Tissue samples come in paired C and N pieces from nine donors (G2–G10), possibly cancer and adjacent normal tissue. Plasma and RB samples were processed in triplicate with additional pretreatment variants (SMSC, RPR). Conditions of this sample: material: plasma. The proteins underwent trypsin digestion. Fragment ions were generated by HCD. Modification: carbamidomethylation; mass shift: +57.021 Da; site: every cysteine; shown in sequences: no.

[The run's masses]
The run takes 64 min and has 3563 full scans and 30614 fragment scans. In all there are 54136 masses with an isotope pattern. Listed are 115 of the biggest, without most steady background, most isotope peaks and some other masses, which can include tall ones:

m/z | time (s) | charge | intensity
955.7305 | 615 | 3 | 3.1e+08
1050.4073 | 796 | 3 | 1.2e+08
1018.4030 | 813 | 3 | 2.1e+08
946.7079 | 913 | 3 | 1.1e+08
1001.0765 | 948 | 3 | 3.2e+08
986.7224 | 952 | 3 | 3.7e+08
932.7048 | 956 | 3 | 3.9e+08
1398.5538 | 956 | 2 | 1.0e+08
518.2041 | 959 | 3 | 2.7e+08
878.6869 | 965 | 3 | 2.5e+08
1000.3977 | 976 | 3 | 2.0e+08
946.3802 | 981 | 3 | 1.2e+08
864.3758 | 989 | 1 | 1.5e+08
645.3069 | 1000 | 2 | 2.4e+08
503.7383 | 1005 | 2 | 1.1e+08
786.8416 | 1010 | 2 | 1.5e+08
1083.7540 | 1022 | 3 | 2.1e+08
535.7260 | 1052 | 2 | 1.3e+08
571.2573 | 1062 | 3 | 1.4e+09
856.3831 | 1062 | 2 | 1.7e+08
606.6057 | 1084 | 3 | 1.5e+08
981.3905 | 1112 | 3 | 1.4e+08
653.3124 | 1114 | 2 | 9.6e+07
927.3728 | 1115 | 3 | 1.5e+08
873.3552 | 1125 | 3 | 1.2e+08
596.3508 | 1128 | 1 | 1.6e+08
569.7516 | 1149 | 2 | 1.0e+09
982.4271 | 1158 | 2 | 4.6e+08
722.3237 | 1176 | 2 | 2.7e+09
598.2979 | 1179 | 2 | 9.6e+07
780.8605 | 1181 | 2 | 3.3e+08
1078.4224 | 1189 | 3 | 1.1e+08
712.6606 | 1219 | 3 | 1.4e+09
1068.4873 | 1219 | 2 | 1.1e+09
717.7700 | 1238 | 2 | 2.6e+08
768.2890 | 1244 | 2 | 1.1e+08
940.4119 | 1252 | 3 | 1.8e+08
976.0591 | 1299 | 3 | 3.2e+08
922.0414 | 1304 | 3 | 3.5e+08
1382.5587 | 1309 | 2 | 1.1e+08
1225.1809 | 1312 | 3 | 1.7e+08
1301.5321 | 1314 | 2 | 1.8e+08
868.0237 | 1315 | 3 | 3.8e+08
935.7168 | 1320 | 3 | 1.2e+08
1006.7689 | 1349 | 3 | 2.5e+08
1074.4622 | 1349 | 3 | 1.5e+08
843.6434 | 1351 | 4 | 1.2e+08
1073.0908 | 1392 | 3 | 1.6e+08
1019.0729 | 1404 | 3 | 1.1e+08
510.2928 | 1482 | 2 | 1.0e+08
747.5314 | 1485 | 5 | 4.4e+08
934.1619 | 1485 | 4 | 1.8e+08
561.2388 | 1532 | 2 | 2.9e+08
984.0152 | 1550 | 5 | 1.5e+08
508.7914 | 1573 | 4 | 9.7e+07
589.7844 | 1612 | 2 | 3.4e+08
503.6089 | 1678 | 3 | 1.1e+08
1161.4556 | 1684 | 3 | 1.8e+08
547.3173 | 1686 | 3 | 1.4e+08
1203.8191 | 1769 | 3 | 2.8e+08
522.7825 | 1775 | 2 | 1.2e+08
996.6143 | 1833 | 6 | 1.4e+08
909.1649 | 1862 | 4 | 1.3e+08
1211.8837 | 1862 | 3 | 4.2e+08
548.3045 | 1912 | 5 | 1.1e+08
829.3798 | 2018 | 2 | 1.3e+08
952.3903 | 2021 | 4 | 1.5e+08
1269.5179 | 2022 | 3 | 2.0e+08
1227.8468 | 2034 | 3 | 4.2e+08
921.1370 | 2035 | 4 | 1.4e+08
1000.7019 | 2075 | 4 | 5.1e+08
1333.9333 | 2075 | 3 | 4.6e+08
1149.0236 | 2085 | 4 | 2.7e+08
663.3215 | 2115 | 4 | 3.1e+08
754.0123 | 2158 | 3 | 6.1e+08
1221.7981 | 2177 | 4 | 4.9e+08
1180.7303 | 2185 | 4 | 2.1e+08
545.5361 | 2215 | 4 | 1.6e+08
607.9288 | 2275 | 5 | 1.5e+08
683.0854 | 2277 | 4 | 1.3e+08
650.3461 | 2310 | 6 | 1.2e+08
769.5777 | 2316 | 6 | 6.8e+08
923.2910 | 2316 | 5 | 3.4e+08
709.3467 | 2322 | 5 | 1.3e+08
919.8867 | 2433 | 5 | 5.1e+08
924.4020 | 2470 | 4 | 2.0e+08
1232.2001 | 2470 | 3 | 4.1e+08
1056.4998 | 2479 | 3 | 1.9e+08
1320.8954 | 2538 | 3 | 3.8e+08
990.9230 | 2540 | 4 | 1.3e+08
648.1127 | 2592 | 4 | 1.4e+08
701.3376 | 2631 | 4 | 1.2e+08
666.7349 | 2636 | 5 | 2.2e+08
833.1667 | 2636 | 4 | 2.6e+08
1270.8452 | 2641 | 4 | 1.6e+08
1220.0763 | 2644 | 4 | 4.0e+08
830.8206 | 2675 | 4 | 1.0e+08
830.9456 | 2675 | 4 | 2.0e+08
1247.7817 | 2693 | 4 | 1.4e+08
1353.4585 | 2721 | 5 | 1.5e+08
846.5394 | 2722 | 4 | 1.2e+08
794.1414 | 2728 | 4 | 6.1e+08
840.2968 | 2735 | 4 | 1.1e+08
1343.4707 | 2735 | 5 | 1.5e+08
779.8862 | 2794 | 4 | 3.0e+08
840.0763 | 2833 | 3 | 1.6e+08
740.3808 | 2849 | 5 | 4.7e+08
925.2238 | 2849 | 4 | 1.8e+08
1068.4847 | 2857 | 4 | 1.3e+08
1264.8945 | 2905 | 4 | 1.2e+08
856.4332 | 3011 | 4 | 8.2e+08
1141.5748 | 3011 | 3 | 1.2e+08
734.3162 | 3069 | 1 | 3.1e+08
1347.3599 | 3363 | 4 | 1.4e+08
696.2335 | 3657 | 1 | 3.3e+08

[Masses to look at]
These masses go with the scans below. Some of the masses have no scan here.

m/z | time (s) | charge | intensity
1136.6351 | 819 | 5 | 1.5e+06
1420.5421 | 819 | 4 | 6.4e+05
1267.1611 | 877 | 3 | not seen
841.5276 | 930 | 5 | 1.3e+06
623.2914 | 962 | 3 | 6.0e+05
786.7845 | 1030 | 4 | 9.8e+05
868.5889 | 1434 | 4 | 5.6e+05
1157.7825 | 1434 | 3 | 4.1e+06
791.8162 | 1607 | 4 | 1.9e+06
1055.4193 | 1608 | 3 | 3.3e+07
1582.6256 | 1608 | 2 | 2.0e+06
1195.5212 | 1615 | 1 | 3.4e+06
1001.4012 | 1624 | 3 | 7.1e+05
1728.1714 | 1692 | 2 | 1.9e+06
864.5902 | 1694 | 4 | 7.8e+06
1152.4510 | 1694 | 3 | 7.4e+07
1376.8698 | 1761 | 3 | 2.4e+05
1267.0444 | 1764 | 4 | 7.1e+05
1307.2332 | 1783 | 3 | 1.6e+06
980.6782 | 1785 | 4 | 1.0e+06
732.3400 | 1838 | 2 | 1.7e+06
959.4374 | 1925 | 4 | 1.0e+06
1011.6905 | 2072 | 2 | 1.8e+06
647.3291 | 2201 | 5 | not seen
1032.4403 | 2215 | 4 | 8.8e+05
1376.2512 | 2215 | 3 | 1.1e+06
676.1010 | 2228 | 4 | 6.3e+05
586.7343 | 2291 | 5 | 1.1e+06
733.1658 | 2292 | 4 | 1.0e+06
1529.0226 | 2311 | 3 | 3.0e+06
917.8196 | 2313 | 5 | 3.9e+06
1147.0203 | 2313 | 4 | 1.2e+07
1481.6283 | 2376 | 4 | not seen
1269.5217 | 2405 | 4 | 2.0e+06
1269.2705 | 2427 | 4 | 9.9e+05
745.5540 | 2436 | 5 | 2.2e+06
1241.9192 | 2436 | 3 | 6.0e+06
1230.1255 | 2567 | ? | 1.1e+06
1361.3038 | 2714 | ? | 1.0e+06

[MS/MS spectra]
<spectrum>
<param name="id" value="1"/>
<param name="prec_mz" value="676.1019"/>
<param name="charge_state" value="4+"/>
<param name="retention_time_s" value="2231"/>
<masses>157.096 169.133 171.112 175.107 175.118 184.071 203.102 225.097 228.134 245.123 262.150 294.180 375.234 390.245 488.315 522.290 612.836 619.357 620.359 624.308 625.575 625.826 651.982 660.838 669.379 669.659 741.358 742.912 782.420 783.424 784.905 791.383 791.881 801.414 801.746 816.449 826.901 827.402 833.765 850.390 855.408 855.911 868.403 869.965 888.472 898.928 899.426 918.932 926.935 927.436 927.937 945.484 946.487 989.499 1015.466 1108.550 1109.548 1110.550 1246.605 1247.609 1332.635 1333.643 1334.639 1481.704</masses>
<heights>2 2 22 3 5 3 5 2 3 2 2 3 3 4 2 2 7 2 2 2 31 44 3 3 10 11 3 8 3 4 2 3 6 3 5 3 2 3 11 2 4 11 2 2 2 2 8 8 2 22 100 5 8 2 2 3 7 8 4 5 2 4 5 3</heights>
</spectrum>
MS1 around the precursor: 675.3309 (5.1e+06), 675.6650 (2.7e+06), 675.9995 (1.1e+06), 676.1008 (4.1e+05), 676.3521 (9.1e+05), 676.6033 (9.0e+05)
Peak annotations: y1 +R 175.118 | y2 +S 262.150 | y3 +K 390.245 | y10 2+ 612.836 | y11 2+ +L 669.379 | y12 2+ +F 742.912 | y13 2+ +F 816.449 | y15 2+ +GS 888.472 | y17 2+ +SD 989.499 | y21 3+ 801.414 | y22 3+ +P 833.765 | y22 4+ 625.575 | b2 +TT 203.102 | y2-NH3 245.123 | a2 175.107 | y22 4+ iso1 625.826 | y21 3+ iso1 801.746
Peptide: TTPPVLDSDGSFFLYSRLTVDKSR - 90%
Likely interfering peptide: AVGSGATFSHYYYMILSR (3+, m/z 675.00): b2 171.112 | b3 228.134 | y3 375.234 | y4 488.315 | y5 619.357 | y6 782.420 | y7 945.484 | y8 1108.550 | y10 1332.635

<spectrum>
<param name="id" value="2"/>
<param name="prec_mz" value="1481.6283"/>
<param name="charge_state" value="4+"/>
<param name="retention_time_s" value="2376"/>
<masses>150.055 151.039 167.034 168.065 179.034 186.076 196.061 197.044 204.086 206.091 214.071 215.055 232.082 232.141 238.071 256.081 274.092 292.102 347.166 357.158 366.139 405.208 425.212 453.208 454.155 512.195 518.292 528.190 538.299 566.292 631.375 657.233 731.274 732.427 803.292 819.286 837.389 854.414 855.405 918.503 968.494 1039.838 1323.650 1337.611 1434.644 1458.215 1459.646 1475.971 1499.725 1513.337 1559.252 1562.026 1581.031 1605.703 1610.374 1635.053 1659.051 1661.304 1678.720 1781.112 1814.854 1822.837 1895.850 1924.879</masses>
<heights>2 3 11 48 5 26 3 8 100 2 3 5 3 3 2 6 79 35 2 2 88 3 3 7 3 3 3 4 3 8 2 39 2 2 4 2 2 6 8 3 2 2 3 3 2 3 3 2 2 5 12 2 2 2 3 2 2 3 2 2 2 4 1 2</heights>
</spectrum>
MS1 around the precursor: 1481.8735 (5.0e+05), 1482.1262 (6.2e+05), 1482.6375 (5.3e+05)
Peak annotations: nothing assigned
Peptide: not identified

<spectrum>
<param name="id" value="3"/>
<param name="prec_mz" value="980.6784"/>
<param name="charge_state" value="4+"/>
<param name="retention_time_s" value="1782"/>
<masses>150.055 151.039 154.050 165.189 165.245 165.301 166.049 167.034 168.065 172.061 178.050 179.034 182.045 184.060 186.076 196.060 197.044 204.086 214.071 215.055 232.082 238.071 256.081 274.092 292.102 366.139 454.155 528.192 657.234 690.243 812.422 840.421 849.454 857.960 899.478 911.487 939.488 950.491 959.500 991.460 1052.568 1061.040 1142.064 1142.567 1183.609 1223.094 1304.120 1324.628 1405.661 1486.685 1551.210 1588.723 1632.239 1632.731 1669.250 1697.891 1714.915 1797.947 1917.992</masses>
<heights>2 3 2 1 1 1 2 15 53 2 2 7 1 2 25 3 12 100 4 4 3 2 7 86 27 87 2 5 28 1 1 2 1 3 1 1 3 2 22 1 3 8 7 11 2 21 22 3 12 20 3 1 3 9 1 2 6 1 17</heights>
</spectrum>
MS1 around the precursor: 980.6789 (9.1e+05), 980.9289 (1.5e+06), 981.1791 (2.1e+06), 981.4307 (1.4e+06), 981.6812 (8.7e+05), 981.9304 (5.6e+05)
Peak annotations: b9 840.421 | b10 +V 939.488 | b11 +L 1052.568 | b12 +M 1183.609 | a9 812.422 | oxonium HexNAc-2H2O 168.065 | oxonium HexNAc-H2O 186.076 | oxonium HexNAc 204.086 | oxonium NeuAc-H2O 274.092 | oxonium NeuAc 292.102 | oxonium HexHexNAc 366.139 | oxonium Hex2HexNAc 528.192 | oxonium HexHexNAcNeuAc 657.234 | Y0 2+ 857.960 | Y1 2+ 959.500 | Y2 2+ 1061.040 | Y3 2+ 1142.064 | Y4 2+ 1223.094 | Y5 2+ 1304.120 | Y0 1714.915 | Y1 1917.992 | Y3 2+ iso1 1142.567
Peptide: LGTSLSSGHVLMN[+2204.7724]GTLK - 90%

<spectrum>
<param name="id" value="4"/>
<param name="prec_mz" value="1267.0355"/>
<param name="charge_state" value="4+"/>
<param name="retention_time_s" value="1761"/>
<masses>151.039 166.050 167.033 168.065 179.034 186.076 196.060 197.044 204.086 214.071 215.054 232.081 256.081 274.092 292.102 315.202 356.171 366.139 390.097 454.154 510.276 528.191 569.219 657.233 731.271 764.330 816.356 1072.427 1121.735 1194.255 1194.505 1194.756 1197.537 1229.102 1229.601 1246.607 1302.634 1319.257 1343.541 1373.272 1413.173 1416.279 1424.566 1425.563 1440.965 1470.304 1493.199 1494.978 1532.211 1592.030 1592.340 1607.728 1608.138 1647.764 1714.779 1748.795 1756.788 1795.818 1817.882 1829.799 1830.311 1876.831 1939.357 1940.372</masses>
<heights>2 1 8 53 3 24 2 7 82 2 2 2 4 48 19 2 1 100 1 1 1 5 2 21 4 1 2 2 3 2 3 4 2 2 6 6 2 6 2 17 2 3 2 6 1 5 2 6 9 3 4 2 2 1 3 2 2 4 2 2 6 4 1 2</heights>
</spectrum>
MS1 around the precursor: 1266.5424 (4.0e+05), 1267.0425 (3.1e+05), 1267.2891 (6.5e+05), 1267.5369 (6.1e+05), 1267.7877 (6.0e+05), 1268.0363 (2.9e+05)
Peak annotations: nothing assigned
Peptide: no reliable match

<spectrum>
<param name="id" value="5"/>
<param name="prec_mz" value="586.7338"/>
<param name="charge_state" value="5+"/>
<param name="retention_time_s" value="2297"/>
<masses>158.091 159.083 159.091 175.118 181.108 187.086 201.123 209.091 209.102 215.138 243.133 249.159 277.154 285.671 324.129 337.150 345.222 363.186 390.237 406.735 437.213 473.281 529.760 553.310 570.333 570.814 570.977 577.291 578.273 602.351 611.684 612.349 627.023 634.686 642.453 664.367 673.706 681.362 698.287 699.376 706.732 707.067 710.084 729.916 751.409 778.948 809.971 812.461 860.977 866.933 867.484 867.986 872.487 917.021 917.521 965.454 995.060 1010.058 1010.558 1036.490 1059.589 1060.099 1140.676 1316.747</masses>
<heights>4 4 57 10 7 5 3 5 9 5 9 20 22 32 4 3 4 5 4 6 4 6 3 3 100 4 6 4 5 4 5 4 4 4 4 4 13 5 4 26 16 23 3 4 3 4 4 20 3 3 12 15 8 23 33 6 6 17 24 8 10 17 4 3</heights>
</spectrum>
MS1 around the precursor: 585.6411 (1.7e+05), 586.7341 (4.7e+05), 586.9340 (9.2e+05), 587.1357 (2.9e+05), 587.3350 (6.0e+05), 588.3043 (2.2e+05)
Peak annotations: y1 +R 175.118 | y3 +GL 345.222 | y4 +Q 473.281 | y5 +P 570.333 | y5 2+ 285.671 | y6 +E 699.376 | y7 +I 812.461 | y7 2+ 406.735 | b2 +IY 277.154 | b3 +L 390.237 | b10 1140.676 | b14 2+ 809.971 | b15 2+ +D 867.484 | b16 2+ +V 917.021 | b16 3+ 611.684 | b17 2+ +W 1010.058 | b17 3+ 673.706 | b18 2+ +V 1059.589 | b18 3+ 706.732 | y1-NH3 158.091 | y5-NH3 553.310 | y6-H2O 681.362 | a2 249.159 | int. LE-CO 215.138 | int. LE 243.133 | Imm-W 159.091 | b18 3+ iso1 707.067 | b15 2+ iso1 867.986 | b16 2+ iso1 917.521 | b17 2+ iso1 1010.558 | b18 2+ iso1 1060.099
Peptide: IYLQPGRLAKHLEVDVWVIEPQGLR - 99%

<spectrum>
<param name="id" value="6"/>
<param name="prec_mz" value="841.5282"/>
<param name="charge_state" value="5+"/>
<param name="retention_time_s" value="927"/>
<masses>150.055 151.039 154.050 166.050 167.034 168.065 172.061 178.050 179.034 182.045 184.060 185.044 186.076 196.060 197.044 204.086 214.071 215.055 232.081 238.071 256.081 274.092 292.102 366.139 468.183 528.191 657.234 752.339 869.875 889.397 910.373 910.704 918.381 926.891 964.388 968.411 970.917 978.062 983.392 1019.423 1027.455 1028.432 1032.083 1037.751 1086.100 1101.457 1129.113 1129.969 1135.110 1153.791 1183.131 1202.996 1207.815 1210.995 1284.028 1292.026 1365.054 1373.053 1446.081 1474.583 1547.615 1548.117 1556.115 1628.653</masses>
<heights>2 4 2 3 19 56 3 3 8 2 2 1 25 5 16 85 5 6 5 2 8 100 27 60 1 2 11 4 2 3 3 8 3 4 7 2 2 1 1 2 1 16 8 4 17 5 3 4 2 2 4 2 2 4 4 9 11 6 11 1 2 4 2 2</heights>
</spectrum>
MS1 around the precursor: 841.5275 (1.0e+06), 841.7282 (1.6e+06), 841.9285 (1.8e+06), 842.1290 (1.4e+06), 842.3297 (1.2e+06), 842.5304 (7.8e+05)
Peak annotations: nothing assigned
Peptide: no confident match

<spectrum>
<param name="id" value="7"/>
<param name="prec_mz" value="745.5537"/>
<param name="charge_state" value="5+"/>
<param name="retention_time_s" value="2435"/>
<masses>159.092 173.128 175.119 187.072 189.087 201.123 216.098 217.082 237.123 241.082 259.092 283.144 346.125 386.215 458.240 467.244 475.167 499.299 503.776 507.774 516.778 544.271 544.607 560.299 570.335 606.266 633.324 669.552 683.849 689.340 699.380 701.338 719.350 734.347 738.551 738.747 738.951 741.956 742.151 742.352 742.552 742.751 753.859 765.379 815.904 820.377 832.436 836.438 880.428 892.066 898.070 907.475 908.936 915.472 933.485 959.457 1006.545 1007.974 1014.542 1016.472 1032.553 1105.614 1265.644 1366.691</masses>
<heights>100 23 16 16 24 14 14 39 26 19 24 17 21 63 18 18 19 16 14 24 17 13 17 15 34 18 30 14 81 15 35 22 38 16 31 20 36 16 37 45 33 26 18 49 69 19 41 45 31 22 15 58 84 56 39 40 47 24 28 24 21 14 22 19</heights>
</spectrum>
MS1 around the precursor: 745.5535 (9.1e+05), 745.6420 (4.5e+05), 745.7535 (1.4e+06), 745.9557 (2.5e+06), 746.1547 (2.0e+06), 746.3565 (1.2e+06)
Peak annotations: y1 +R 175.119 | y3 +PN 386.215 | y4 +L 499.299 | y5 +A 570.335 | y6 +E 699.380 | y7 +H 836.438 | y8 +A 907.475 | y9 +V 1006.545 | y9 2+ 503.776 | y10 +V 1105.614 | y11 +C 1265.644 | y11 2+ 633.324 | y12 +T 1366.691 | y12 2+ 683.849 | y13 2+ +Y 765.379 | y14 2+ +T 815.904 | y14 3+ 544.271 | y15 2+ +E 880.428 | y16 2+ +G 908.936 | y17 2+ +T 959.457 | y18 2+ +N 1016.472 | y23 3+ 898.070 | b5 606.266 | b6 +I 719.350 | b7 +L 832.436 | b8 +T 933.485 | b8 2+ 467.244 | b9 +V 1032.553 | b9 2+ 516.778 | b10 2+ +S 560.299 | b12 2+ +EE 689.340 | b13 2+ +E 753.859 | y18-NH3 2+ 1007.974 | b6-H2O 701.338 | b8-H2O 915.472 | b8-H2O 2+ 458.240 | b9-H2O 1014.542 | b9-H2O 2+ 507.774 | a2 283.144 | precursor-H2O 5+ 741.956 | precursor-NH3 5+ 742.151 | int. SI-CO 173.128 | int. GE 187.072 | int. SE-CO 189.087 | int. SI 201.123 | int. NT 216.098 | int. SE 217.082 | int. EE-H2O 241.082 | int. EE 259.092 | int. SEE 346.125 | int. SEEE 475.167 | Imm-W 159.092 | y14 3+ iso1 544.607 | precursor-NH3 5+ iso1 742.352 | precursor-NH3 5+ iso2 742.552 | precursor-NH3 5+ iso3 742.751
Peptide: YFAHSILTVSEEEWNTGETYTCVVAHEALPNR - 99%

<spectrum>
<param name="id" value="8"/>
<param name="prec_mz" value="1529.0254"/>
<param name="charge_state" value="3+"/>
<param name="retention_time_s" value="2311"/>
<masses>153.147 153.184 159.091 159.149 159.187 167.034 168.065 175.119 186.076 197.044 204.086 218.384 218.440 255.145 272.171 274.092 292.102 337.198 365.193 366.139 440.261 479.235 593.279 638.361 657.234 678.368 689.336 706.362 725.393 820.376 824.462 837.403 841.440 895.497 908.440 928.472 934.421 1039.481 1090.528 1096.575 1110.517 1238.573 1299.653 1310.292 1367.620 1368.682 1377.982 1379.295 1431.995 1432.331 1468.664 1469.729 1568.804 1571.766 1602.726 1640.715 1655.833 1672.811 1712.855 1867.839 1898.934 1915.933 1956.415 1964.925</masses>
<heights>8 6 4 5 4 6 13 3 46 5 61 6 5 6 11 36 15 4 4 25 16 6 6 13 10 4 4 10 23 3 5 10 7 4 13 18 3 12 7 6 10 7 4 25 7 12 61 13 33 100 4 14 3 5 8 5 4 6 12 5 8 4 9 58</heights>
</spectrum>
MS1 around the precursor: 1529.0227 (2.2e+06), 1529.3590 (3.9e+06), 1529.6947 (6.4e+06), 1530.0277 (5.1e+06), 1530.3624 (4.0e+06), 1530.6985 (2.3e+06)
Peak annotations: y1 +R 175.119 | y2 +P 272.171 | y4 +PA 440.261 | y6 +PT 638.361 | y7 +S 725.393 | y8 +V 824.462 | y9 +A 895.497 | y11 +SN 1096.575 | y14 +GSQ 1368.682 | y15 +T 1469.729 | y16 +V 1568.804 | y17 +S 1655.833 | y18 +G 1712.855 | y19 +W 1898.934 | b4 365.193 | b5 +N 479.235 | b6 +N 593.279 | b7 +L 706.362 | b8 +M 837.403 | b9 +A 908.440 | b10 +M 1039.481 | b11 +A 1110.517 | b12 +Q 1238.573 | b13 +E 1367.620 | b14 +T 1468.664 | b16 +GD 1640.715 | b18 +NL 1867.839 | b18 2+ 934.421 | b31 2+ 1602.726 | y2-NH3 255.145 | b7-NH3 689.336 | b8-NH3 820.376 | a4 337.198 | a7 678.368 | oxonium HexNAc-2H2O 168.065 | oxonium HexNAc-H2O 186.076 | oxonium HexNAc 204.086 | oxonium NeuAc-H2O 274.092 | oxonium NeuAc 292.102 | oxonium HexHexNAc 366.139 | oxonium HexHexNAcNeuAc 657.234 | Y0 3+ 1310.292 | Y1 3+ 1377.982 | Y0 2+ 1964.925 | Imm-W 159.091
Peptide: GVAHNNLMAMAQETGDNLYWGSVTGSQSNAVSPTPAPR with O-linked sugar of composition HexNAc1Hex1NeuAc1 (+656.228 Da) (unlocalised) - 90%

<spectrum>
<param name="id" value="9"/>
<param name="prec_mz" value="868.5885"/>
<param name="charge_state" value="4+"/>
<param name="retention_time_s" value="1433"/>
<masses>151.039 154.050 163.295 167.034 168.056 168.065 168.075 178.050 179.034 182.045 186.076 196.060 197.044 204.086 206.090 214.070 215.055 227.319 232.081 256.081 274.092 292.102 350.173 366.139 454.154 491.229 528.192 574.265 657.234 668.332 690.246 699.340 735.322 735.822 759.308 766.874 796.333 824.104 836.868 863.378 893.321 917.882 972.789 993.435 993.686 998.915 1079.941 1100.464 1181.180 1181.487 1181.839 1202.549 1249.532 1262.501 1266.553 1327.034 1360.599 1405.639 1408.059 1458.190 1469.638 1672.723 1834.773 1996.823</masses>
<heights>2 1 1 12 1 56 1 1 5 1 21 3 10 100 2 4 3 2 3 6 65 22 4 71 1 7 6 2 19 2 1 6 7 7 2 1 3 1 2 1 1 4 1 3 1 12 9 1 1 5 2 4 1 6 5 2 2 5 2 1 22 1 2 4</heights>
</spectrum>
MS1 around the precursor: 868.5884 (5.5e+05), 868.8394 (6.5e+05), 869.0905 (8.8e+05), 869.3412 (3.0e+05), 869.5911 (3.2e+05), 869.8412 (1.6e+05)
Peak annotations: y4 491.229 | y7 +SAM[+15.9949] 796.333 | y5-CH4SO 574.265 | b7-NH3 759.308 | oxonium HexNAc-2H2O 168.065 | oxonium HexNAc-H2O 186.076 | oxonium HexNAc 204.086 | oxonium NeuAc-H2O 274.092 | oxonium NeuAc 292.102 | oxonium HexHexNAc 366.139 | oxonium Hex2HexNAc 528.192 | oxonium HexHexNAcNeuAc 657.234 | Y1 2+ 735.322 | Y2 2+ 836.868 | Y3 2+ 917.882 | Y4 2+ 998.915 | Y5 2+ 1079.941 | Y0 1266.553 | Y1 1469.638 | Y2 1672.723 | Y3 1834.773 | Y4 1996.823 | Y1 2+ iso1 735.822
Peptide: LGN[+2204.7724]WSAM[+15.9949]PSCK - 90%

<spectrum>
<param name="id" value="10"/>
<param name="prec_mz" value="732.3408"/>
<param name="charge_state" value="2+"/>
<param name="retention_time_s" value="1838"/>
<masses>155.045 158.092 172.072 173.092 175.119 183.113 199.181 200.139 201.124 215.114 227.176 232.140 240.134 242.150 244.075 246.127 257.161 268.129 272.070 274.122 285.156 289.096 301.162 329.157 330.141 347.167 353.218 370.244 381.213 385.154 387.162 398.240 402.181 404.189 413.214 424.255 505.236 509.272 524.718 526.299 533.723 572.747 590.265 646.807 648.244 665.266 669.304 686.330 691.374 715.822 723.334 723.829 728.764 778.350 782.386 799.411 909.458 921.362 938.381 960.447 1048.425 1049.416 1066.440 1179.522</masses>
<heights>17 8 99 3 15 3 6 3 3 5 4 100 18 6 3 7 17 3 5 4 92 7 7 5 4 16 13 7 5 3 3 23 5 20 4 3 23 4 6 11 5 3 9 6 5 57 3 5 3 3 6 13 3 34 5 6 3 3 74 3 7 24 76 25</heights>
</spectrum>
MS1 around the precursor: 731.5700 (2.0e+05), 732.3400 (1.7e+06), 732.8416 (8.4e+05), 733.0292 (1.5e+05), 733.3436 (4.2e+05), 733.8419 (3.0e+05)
Peak annotations: y1 +R 175.119 | y2 +G 232.140 | y3 +D 347.167 | y5 +GT 505.236 | b2 +CQ 289.096 | y1-NH3 158.092 | y2-NH3 215.114 | y3-H2O 329.157 | y3-NH3 330.141 | b2-NH3 272.070 | precursor-H2O 2+ 723.334 | precursor-NH3 2+ 723.829 | int. GLA 242.150 | int. QCL 402.181
Peptide: CQCLGGLAVGTDGR - 45% or something else - 55%

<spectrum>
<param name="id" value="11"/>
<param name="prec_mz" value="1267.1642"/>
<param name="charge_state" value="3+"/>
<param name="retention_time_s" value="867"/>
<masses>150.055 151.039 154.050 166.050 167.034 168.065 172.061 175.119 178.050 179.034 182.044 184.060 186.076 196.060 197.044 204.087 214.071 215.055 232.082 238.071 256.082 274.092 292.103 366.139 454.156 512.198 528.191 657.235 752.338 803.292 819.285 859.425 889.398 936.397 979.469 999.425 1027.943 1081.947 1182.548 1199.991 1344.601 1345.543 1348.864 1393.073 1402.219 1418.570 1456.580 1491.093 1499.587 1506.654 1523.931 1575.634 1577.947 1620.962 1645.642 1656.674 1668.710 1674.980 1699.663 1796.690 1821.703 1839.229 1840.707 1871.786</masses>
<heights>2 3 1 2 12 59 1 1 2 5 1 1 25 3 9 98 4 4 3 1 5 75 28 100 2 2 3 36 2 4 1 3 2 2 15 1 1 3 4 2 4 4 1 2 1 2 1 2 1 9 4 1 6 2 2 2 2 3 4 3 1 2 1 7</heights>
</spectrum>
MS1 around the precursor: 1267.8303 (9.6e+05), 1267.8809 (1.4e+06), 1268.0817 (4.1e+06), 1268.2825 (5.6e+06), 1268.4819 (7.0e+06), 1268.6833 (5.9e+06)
Peak annotations: nothing assigned
Peptide: no peptide assigned

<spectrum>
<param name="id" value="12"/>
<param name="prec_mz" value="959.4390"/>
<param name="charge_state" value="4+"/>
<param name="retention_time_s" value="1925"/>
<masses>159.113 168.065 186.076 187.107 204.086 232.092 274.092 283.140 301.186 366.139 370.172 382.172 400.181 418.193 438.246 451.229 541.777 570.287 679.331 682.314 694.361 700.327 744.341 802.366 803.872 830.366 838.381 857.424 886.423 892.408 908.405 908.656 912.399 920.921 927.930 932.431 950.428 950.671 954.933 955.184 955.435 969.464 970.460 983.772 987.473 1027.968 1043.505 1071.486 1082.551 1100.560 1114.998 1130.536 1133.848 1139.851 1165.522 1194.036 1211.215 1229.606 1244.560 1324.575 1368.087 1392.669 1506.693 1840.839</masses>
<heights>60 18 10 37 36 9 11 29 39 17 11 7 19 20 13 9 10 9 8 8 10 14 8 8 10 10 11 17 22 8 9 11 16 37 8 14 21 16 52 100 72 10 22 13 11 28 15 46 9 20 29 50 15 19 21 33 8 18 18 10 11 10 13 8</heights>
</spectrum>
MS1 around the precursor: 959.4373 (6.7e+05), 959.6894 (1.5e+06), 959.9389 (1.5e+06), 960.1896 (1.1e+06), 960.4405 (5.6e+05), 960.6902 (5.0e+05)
Peak annotations: nothing assigned
Peptide: not identified

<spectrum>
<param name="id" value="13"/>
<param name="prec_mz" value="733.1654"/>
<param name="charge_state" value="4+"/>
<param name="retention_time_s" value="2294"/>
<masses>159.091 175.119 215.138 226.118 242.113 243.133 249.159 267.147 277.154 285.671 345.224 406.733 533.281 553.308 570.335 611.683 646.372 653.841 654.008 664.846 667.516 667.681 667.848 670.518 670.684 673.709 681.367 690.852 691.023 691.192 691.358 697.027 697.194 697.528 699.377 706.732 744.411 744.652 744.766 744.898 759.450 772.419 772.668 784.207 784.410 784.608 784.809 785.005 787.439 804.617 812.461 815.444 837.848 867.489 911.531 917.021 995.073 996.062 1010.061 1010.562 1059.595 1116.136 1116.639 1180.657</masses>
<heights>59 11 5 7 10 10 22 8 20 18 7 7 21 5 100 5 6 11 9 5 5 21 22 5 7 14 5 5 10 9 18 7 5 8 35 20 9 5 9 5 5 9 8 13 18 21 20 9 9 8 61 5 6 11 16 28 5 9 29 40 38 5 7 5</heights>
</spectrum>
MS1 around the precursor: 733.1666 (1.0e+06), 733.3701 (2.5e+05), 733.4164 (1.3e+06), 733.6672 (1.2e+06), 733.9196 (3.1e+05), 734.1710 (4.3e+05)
Same neutral mass as scan 5, in a different charge state and at about the same time. Recurring here: that scan's b18 3+, y1, y3, y5, y5 2+, y6, y7 and y7 2+.
Peak annotations: y1 +R 175.119 | y3 +GL 345.224 | y5 +PQ 570.335 | y5 2+ 285.671 | y6 +E 699.377 | y7 +I 812.461 | y7 2+ 406.733 | y8 +V 911.531 | b2 +IY 277.154 | b15 2+ 867.489 | b16 2+ +V 917.021 | b16 3+ 611.683 | b17 2+ +W 1010.061 | b17 3+ 673.709 | b18 2+ +V 1059.595 | b18 3+ 706.732 | b19 2+ +I 1116.136 | b20 2+ +E 1180.657 | b20 3+ 787.439 | y5-NH3 553.308 | y6-H2O 681.367 | a2 249.159 | int. LE-CO 215.138 | int. QP 226.118 | int. LE 243.133 | Imm-W 159.091 | b17 2+ iso1 1010.562 | b19 2+ iso1 1116.639
Peptide: IYLQPGRLAKHLEVDVWVIEPQGLR - 90%

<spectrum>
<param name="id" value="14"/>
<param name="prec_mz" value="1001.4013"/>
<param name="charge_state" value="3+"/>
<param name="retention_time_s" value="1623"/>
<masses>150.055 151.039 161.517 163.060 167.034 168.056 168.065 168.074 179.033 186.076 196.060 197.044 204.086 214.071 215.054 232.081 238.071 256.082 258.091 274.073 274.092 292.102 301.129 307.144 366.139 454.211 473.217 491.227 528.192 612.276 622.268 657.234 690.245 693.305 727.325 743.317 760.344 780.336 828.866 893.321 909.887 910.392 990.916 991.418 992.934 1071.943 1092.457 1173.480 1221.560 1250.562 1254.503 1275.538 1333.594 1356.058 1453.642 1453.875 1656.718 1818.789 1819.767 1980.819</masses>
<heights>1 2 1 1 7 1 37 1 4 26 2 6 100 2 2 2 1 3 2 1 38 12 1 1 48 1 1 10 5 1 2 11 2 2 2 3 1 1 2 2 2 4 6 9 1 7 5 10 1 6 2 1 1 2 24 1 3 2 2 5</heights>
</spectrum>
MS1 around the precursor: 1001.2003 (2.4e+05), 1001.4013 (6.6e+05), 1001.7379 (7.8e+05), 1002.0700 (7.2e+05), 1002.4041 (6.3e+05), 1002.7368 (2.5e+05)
Peak annotations: y2 +CK 307.144 | y4 +PS 491.227 | y5 +M 622.268 | y6 +A 693.305 | y7 +S 780.336 | b7 760.344 | y4-H2O 473.217 | b4-NH3 454.211 | b6-NH3 612.276 | b7-NH3 743.317 | oxonium HexNAc-2H2O 168.065 | oxonium HexNAc-H2O 186.076 | oxonium HexNAc 204.086 | oxonium NeuAc-H2O 274.092 | oxonium NeuAc 292.102 | oxonium HexHexNAc 366.139 | oxonium Hex2HexNAc 528.192 | oxonium HexHexNAcNeuAc 657.234 | Y1 2+ 727.325 | Y2 2+ 828.866 | Y3 2+ 909.887 | Y4 2+ 990.916 | Y5 2+ 1071.943 | Y0 1250.562 | Y1 1453.642 | Y2 1656.718 | Y3 1818.789 | Y4 1980.819 | int. NW 301.129 | Y3 2+ iso1 910.392 | Y4 2+ iso1 991.418
Peptide: LGN[+1751.6242]WSAMPSCK - 90%

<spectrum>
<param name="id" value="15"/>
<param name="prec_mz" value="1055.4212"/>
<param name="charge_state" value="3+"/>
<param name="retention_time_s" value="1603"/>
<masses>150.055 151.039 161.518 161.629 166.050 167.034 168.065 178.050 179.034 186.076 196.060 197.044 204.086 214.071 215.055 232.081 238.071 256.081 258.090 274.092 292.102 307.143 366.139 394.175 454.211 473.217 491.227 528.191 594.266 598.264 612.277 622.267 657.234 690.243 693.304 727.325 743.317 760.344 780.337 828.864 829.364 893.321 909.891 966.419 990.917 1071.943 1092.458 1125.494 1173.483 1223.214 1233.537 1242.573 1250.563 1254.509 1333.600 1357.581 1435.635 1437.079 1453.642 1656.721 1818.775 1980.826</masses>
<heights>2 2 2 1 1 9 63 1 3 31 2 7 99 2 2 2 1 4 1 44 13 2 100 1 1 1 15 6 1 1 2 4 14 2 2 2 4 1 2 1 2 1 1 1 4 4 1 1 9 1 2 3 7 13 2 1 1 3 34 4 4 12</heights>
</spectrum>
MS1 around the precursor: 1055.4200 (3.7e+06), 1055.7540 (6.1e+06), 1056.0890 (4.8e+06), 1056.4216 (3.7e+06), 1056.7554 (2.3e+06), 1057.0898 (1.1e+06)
Peak annotations: y2 +CK 307.143 | y3 +S 394.175 | y4 +P 491.227 | y5 +M 622.267 | y6 +A 693.304 | y7 +S 780.337 | y8 +W 966.419 | b7 760.344 | y4-H2O 473.217 | b4-NH3 454.211 | b6-NH3 612.277 | b7-NH3 743.317 | oxonium HexNAc-2H2O 168.065 | oxonium HexNAc-H2O 186.076 | oxonium HexNAc 204.086 | oxonium NeuAc-H2O 274.092 | oxonium NeuAc 292.102 | oxonium HexHexNAc 366.139 | oxonium Hex2HexNAc 528.191 | oxonium HexHexNAcNeuAc 657.234 | Y1 2+ 727.325 | Y2 2+ 828.864 | Y3 2+ 909.891 | Y4 2+ 990.917 | Y5 2+ 1071.943 | Y0 1250.563 | Y1 1453.642 | Y2 1656.721 | Y3 1818.775 | Y4 1980.826 | Y2 2+ iso1 829.364
Peptide: LGN[+1913.6770]WSAMPSCK - 90%

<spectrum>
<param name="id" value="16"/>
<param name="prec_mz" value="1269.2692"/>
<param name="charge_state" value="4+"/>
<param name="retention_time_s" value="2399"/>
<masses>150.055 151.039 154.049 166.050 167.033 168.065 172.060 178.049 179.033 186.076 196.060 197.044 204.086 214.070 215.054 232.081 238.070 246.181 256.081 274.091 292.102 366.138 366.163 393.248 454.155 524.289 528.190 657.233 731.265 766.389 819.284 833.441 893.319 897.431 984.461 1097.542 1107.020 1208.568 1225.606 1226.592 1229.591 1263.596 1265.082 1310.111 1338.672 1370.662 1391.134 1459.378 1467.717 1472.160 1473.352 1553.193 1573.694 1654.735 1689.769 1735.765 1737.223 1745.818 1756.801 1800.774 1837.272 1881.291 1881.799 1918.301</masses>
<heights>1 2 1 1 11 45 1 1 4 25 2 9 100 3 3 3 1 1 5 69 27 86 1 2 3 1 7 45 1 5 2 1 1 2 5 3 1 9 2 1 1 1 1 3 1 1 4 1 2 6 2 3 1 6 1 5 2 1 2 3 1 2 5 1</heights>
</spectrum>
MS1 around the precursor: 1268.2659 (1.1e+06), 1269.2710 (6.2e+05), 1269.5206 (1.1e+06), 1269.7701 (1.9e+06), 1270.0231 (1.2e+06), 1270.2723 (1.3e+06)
Peak annotations: y2 +VK 246.181 | y3 +F 393.248 | y4 +M 524.289 | y7 +GNA 766.389 | y8 +M 897.431 | y9 +S 984.461 | y10 +L 1097.542 | y11 +Q 1225.606 | y12 +L 1338.672 | y13 +E 1467.717 | y16 +SSD 1756.801 | b11 1229.591 | b16 1689.769 | y11-NH3 1208.568 | oxonium HexNAc-2H2O 168.065 | oxonium HexNAc-H2O 186.076 | oxonium HexNAc 204.086 | oxonium NeuAc-H2O 274.091 | oxonium NeuAc 292.102 | oxonium HexHexNAc 366.138 | oxonium Hex2HexNAc 528.190 | oxonium HexHexNAcNeuAc 657.233 | Y0 2+ 1107.020 | Y2 2+ 1310.111 | Y3 2+ 1391.134 | Y4 2+ 1472.160 | Y5 2+ 1553.193
Peptide: TLN[+2861.0001]QSSDELQLSMGNAMFVK - 90%

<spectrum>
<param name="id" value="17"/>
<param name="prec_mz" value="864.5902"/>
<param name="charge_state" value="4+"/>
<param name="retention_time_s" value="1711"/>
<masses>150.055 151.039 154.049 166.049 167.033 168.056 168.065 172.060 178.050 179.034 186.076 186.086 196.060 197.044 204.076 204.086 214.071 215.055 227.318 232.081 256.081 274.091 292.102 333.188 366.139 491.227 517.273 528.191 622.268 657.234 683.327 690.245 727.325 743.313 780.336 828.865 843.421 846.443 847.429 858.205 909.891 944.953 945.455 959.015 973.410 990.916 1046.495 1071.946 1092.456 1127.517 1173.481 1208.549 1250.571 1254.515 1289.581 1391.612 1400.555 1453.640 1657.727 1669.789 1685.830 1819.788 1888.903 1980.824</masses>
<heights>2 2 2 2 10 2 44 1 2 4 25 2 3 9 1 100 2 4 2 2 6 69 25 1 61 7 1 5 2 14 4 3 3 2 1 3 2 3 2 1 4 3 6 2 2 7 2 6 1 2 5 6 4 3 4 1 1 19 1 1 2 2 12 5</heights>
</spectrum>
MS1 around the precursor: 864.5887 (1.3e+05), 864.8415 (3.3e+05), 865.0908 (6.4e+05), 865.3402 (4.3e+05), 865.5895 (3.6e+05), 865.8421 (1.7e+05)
Peak annotations: y4 491.227 | y5 +M 622.268 | y7 +SA 780.336 | b7-NH3 743.313 | oxonium HexNAc-2H2O 168.065 | oxonium HexNAc-H2O 186.076 | oxonium HexNAc 204.086 | oxonium NeuAc-H2O 274.091 | oxonium NeuAc 292.102 | oxonium HexHexNAc 366.139 | oxonium Hex2HexNAc 528.191 | oxonium HexHexNAcNeuAc 657.234 | Y1 2+ 727.325 | Y2 2+ 828.865 | Y3 2+ 909.891 | Y4 2+ 990.916 | Y5 2+ 1071.946 | Y0 1250.571 | Y1 1453.640 | Y4 1980.824
Peptide: LGN[+2204.7724]WSAMPSCK - 90%

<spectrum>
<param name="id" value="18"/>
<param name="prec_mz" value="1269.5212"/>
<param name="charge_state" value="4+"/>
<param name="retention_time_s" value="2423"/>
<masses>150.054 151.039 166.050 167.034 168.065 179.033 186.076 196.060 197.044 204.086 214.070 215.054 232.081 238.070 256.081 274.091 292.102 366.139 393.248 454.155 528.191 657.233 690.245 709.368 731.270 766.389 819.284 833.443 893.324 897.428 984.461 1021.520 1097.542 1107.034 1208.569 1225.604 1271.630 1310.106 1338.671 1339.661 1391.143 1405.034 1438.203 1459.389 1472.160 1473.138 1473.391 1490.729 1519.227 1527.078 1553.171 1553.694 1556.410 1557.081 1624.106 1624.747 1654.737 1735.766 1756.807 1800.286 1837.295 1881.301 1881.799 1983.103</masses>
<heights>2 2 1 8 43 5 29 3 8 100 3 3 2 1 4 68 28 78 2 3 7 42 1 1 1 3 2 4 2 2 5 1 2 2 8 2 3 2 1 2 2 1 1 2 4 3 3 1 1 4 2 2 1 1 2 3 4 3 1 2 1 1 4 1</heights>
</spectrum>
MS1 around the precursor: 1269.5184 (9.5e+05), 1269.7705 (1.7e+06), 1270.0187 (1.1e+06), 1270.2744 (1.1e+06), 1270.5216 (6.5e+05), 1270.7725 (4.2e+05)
Peak annotations: y3 +FVK 393.248 | y6 +NAM 709.368 | y7 +G 766.389 | y8 +M 897.428 | y9 +S 984.461 | y10 +L 1097.542 | y11 +Q 1225.604 | y16 1756.807 | y11-NH3 1208.569 | oxonium HexNAc-2H2O 168.065 | oxonium HexNAc-H2O 186.076 | oxonium HexNAc 204.086 | oxonium NeuAc-H2O 274.091 | oxonium NeuAc 292.102 | oxonium HexHexNAc 366.139 | oxonium Hex2HexNAc 528.191 | oxonium HexHexNAcNeuAc 657.233 | Y0 2+ 1107.034 | Y2 2+ 1310.106 | Y3 2+ 1391.143 | Y4 2+ 1472.160
Peptide: TLN[+2861.0001]QSSDELQLSMGNAMFVK as its M+1 isotope - 90%

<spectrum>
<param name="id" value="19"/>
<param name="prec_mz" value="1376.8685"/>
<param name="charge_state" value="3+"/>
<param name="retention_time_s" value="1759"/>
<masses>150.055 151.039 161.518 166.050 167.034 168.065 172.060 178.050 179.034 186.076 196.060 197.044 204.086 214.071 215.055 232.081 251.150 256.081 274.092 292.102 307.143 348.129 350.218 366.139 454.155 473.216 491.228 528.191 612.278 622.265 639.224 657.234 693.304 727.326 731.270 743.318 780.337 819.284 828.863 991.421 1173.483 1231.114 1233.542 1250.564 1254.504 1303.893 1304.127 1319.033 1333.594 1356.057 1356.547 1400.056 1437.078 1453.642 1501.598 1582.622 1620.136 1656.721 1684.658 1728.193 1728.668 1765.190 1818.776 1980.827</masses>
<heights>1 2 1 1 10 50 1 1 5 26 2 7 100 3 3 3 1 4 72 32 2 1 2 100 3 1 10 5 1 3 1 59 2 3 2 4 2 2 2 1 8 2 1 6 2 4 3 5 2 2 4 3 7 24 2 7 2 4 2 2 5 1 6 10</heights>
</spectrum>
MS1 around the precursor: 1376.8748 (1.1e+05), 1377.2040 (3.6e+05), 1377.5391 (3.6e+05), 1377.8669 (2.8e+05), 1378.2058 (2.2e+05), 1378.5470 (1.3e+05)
Peak annotations: y2 +CK 307.143 | y4 +PS 491.228 | y5 +M 622.265 | y6 +A 693.304 | y7 +S 780.337 | y4-H2O 473.216 | b6-NH3 612.278 | b7-NH3 743.318 | oxonium HexNAc-2H2O 168.065 | oxonium HexNAc-H2O 186.076 | oxonium HexNAc 204.086 | oxonium NeuAc-H2O 274.092 | oxonium NeuAc 292.102 | oxonium HexHexNAc 366.139 | oxonium Hex2HexNAc 528.191 | oxonium HexHexNAcNeuAc 657.234 | Y1 2+ 727.326 | Y2 2+ 828.863 | Y0 1250.564 | Y1 1453.642 | Y2 1656.721 | Y3 1818.776 | Y4 1980.827
Peptide: LGNWSAMPSCK, glycosylated (about 2878 Da of glycan, composition uncertain) - 90%

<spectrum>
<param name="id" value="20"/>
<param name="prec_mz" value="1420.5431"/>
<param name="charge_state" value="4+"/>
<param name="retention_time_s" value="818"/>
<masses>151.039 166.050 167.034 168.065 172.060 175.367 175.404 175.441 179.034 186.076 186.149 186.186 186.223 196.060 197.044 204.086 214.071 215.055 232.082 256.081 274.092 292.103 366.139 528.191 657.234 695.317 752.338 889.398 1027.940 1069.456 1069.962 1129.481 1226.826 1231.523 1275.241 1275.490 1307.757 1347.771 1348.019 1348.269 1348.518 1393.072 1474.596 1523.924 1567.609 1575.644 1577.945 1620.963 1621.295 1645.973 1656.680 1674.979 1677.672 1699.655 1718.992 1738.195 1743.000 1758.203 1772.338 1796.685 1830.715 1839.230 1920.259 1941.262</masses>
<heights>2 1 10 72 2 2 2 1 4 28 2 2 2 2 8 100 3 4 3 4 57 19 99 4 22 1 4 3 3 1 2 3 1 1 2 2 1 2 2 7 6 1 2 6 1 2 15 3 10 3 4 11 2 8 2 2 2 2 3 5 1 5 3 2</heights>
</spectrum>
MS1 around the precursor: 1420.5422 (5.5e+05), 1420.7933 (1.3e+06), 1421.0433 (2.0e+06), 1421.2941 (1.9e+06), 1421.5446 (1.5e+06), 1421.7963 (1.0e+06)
Peak annotations: y5 695.317 | y6 +G 752.338 | y7 +H 889.398 | b16 1677.672 | oxonium HexNAc-2H2O 168.065 | oxonium HexNAc-H2O 186.076 | oxonium HexNAc 204.086 | oxonium NeuAc-H2O 274.092 | oxonium NeuAc 292.103 | oxonium HexHexNAc 366.139 | oxonium Hex2HexNAc 528.191 | oxonium HexHexNAcNeuAc 657.234 | Y1 2+ 1027.940 | Y2 2+ 1129.481
Peptide: NGTGHGNSTHHGPEYMR plus an N-glycan near 3826 Da; its composition is open, taking the precursor as the M+1 isotope peak - 90%

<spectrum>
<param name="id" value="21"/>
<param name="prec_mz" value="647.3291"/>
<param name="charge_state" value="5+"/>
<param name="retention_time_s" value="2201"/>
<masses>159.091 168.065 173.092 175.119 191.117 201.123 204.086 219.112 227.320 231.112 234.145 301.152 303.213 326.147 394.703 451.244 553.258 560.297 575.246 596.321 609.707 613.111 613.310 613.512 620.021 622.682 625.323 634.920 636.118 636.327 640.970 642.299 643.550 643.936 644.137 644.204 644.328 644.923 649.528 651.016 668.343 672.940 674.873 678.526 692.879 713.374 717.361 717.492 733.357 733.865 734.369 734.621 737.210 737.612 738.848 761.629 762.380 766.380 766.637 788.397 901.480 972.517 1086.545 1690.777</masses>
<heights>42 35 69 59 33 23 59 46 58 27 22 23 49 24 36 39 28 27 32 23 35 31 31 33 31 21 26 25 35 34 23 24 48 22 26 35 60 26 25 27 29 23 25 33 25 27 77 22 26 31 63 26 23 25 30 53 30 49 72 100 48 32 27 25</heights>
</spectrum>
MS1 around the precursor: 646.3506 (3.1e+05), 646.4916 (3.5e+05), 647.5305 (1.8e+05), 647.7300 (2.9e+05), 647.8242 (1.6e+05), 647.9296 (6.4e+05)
Peak annotations: y1 +R 175.119 | y2 +K 303.213 | y6 717.361 | y7 +A 788.397 | y7 2+ 394.703 | y8 +L 901.480 | y8 2+ 451.244 | y9 +A 972.517 | y10 2+ +F 560.297 | b2 +TA 173.092 | b3 +Q 301.152 | y12-H2O 2+ 668.343
Peptide: TAQEGDHGSHVYTKALLAYAFALAGNQDKR - 90%

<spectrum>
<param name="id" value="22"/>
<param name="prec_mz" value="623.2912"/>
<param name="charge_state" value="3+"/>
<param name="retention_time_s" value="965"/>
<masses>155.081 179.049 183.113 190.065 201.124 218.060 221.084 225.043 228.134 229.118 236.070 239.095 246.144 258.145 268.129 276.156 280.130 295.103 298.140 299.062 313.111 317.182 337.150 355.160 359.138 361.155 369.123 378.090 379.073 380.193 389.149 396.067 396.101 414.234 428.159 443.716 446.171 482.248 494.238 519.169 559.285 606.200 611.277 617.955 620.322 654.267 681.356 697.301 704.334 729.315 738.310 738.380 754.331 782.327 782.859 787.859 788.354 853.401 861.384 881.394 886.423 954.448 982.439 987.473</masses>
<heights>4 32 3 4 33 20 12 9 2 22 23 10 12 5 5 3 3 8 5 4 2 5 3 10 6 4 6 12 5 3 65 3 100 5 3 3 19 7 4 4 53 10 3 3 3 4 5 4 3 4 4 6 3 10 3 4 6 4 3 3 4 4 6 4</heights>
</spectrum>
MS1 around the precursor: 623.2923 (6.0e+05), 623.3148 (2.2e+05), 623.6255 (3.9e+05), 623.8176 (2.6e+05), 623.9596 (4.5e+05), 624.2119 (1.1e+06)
Peak annotations: y2 +EK 276.156 | y6 620.322 | y8 +HE 886.423 | y8 2+ 443.716 | y9 +T 987.473 | b4 494.238 | b5 +C 654.267 | b6 +Q 782.327 | b7 +V 881.394 | b8 +T 982.439 | b15 2+ 861.384 | y2-H2O 258.145 | b13-H2O 2+ 738.310 | b14-H2O 2+ 787.859 | b14-NH3 2+ 788.354 | a6 754.331 | a7 853.401 | a8 954.448
Peptide: RSYSCQVTHEGSTVEK - 90%

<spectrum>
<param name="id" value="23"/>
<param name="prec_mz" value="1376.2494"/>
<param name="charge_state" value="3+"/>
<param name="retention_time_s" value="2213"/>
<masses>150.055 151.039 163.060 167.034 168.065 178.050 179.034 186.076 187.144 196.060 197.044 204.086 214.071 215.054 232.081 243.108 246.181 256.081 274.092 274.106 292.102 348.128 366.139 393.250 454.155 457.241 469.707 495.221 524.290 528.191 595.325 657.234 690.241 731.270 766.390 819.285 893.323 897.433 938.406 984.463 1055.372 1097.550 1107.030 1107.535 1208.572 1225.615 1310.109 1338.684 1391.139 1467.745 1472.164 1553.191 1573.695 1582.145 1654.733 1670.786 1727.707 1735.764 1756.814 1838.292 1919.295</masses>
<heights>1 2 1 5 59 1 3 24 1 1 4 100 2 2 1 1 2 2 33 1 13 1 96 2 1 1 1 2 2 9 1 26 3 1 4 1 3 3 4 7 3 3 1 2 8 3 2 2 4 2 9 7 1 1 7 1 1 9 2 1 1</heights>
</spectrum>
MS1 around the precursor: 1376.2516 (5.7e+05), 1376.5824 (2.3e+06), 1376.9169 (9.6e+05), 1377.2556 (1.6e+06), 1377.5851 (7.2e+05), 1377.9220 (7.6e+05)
Peak annotations: y2 +VK 246.181 | y3 +F 393.250 | y4 +M 524.290 | y5 +A 595.325 | y7 +GN 766.390 | y8 +M 897.433 | y9 +S 984.463 | y10 +L 1097.550 | y11 +Q 1225.615 | y12 +L 1338.684 | y13 +E 1467.745 | y16 +SSD 1756.814 | b4 457.241 | y11-NH3 1208.572 | a2 187.144 | oxonium HexNAc-2H2O 168.065 | oxonium HexNAc-H2O 186.076 | oxonium HexNAc 204.086 | oxonium NeuAc-H2O 274.092 | oxonium NeuAc 292.102 | oxonium HexHexNAc 366.139 | oxonium Hex2HexNAc 528.191 | oxonium HexHexNAcNeuAc 657.234 | Y0 2+ 1107.030 | Y2 2+ 1310.109 | Y3 2+ 1391.139 | Y4 2+ 1472.164 | Y5 2+ 1553.191 | int. NQ 243.108 | Y0 2+ iso1 1107.535
Peptide: TLN[+1913.6770]QSSDELQLSMGNAMFVK - 90%

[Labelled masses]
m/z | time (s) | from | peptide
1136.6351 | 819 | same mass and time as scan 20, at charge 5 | NGTGHGNSTHHGPEYMR plus an N-glycan near 3826 Da; its composition is open, taking the precursor as the M+1 isotope peak
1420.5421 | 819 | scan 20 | NGTGHGNSTHHGPEYMR carrying about 3826 Da of N-glycan of unsettled composition, taking the precursor as the M+1 isotope peak
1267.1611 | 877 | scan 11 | unknown
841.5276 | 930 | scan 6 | unknown
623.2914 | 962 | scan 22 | RSYSCQVTHEGSTVEK
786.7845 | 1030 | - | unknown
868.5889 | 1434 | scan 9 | LGN[+2204.7724]WSAM[+15.9949]PSCK
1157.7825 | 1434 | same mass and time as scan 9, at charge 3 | LGN[+2204.7724]WSAM[+15.9949]PSCK
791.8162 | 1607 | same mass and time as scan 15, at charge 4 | LGN[+1913.6770]WSAMPSCK
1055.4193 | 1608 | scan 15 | LGN[+1913.6770]WSAMPSCK
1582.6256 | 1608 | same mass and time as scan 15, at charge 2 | LGN[+1913.6770]WSAMPSCK
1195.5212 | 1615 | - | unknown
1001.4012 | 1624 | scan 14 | LGN[+1751.6242]WSAMPSCK
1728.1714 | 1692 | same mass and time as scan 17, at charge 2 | LGN[+2204.7724]WSAMPSCK
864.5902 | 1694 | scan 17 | LGN[+2204.7724]WSAMPSCK
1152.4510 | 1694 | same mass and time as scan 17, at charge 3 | LGN[+2204.7724]WSAMPSCK
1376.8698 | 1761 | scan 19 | LGNWSAMPSCK carrying about 2878 Da of N-glycan of unsettled composition
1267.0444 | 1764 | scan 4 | unknown
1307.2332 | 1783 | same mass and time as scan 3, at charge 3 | LGTSLSSGHVLMN[+2204.7724]GTLK
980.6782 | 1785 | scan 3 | LGTSLSSGHVLMN[+2204.7724]GTLK
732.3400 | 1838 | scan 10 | CQCLGGLAVGTDGR (only a guess)
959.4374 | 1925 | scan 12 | unknown
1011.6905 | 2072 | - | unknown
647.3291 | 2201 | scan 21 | TAQEGDHGSHVYTKALLAYAFALAGNQDKR
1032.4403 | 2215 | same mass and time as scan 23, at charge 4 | TLN[+1913.6770]QSSDELQLSMGNAMFVK
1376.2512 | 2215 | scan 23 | TLN[+1913.6770]QSSDELQLSMGNAMFVK
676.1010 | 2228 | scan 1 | TTPPVLDSDGSFFLYSRLTVDKSR
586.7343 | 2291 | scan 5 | IYLQPGRLAKHLEVDVWVIEPQGLR
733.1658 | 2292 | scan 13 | IYLQPGRLAKHLEVDVWVIEPQGLR
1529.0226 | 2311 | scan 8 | GVAHNNLMAMAQETGDNLYWGSVTGSQSNAVSPTPAPR, carrying O-linked sugar of composition HexNAc1Hex1NeuAc1 (+656.228 Da) at an undetermined site
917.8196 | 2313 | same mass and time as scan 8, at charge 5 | GVAHNNLMAMAQETGDNLYWGSVTGSQSNAVSPTPAPR, carrying O-linked sugar of composition HexNAc1Hex1NeuAc1 (+656.228 Da) at an undetermined site
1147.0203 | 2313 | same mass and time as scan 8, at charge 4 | GVAHNNLMAMAQETGDNLYWGSVTGSQSNAVSPTPAPR, carrying O-linked sugar of composition HexNAc1Hex1NeuAc1 (+656.228 Da) at an undetermined site
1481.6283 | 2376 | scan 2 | unknown
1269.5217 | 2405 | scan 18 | TLN[+2861.0001]QSSDELQLSMGNAMFVK as its M+1 isotope
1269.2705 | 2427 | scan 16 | TLN[+2861.0001]QSSDELQLSMGNAMFVK
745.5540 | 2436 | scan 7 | YFAHSILTVSEEEWNTGETYTCVVAHEALPNR
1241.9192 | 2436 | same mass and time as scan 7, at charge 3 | YFAHSILTVSEEEWNTGETYTCVVAHEALPNR
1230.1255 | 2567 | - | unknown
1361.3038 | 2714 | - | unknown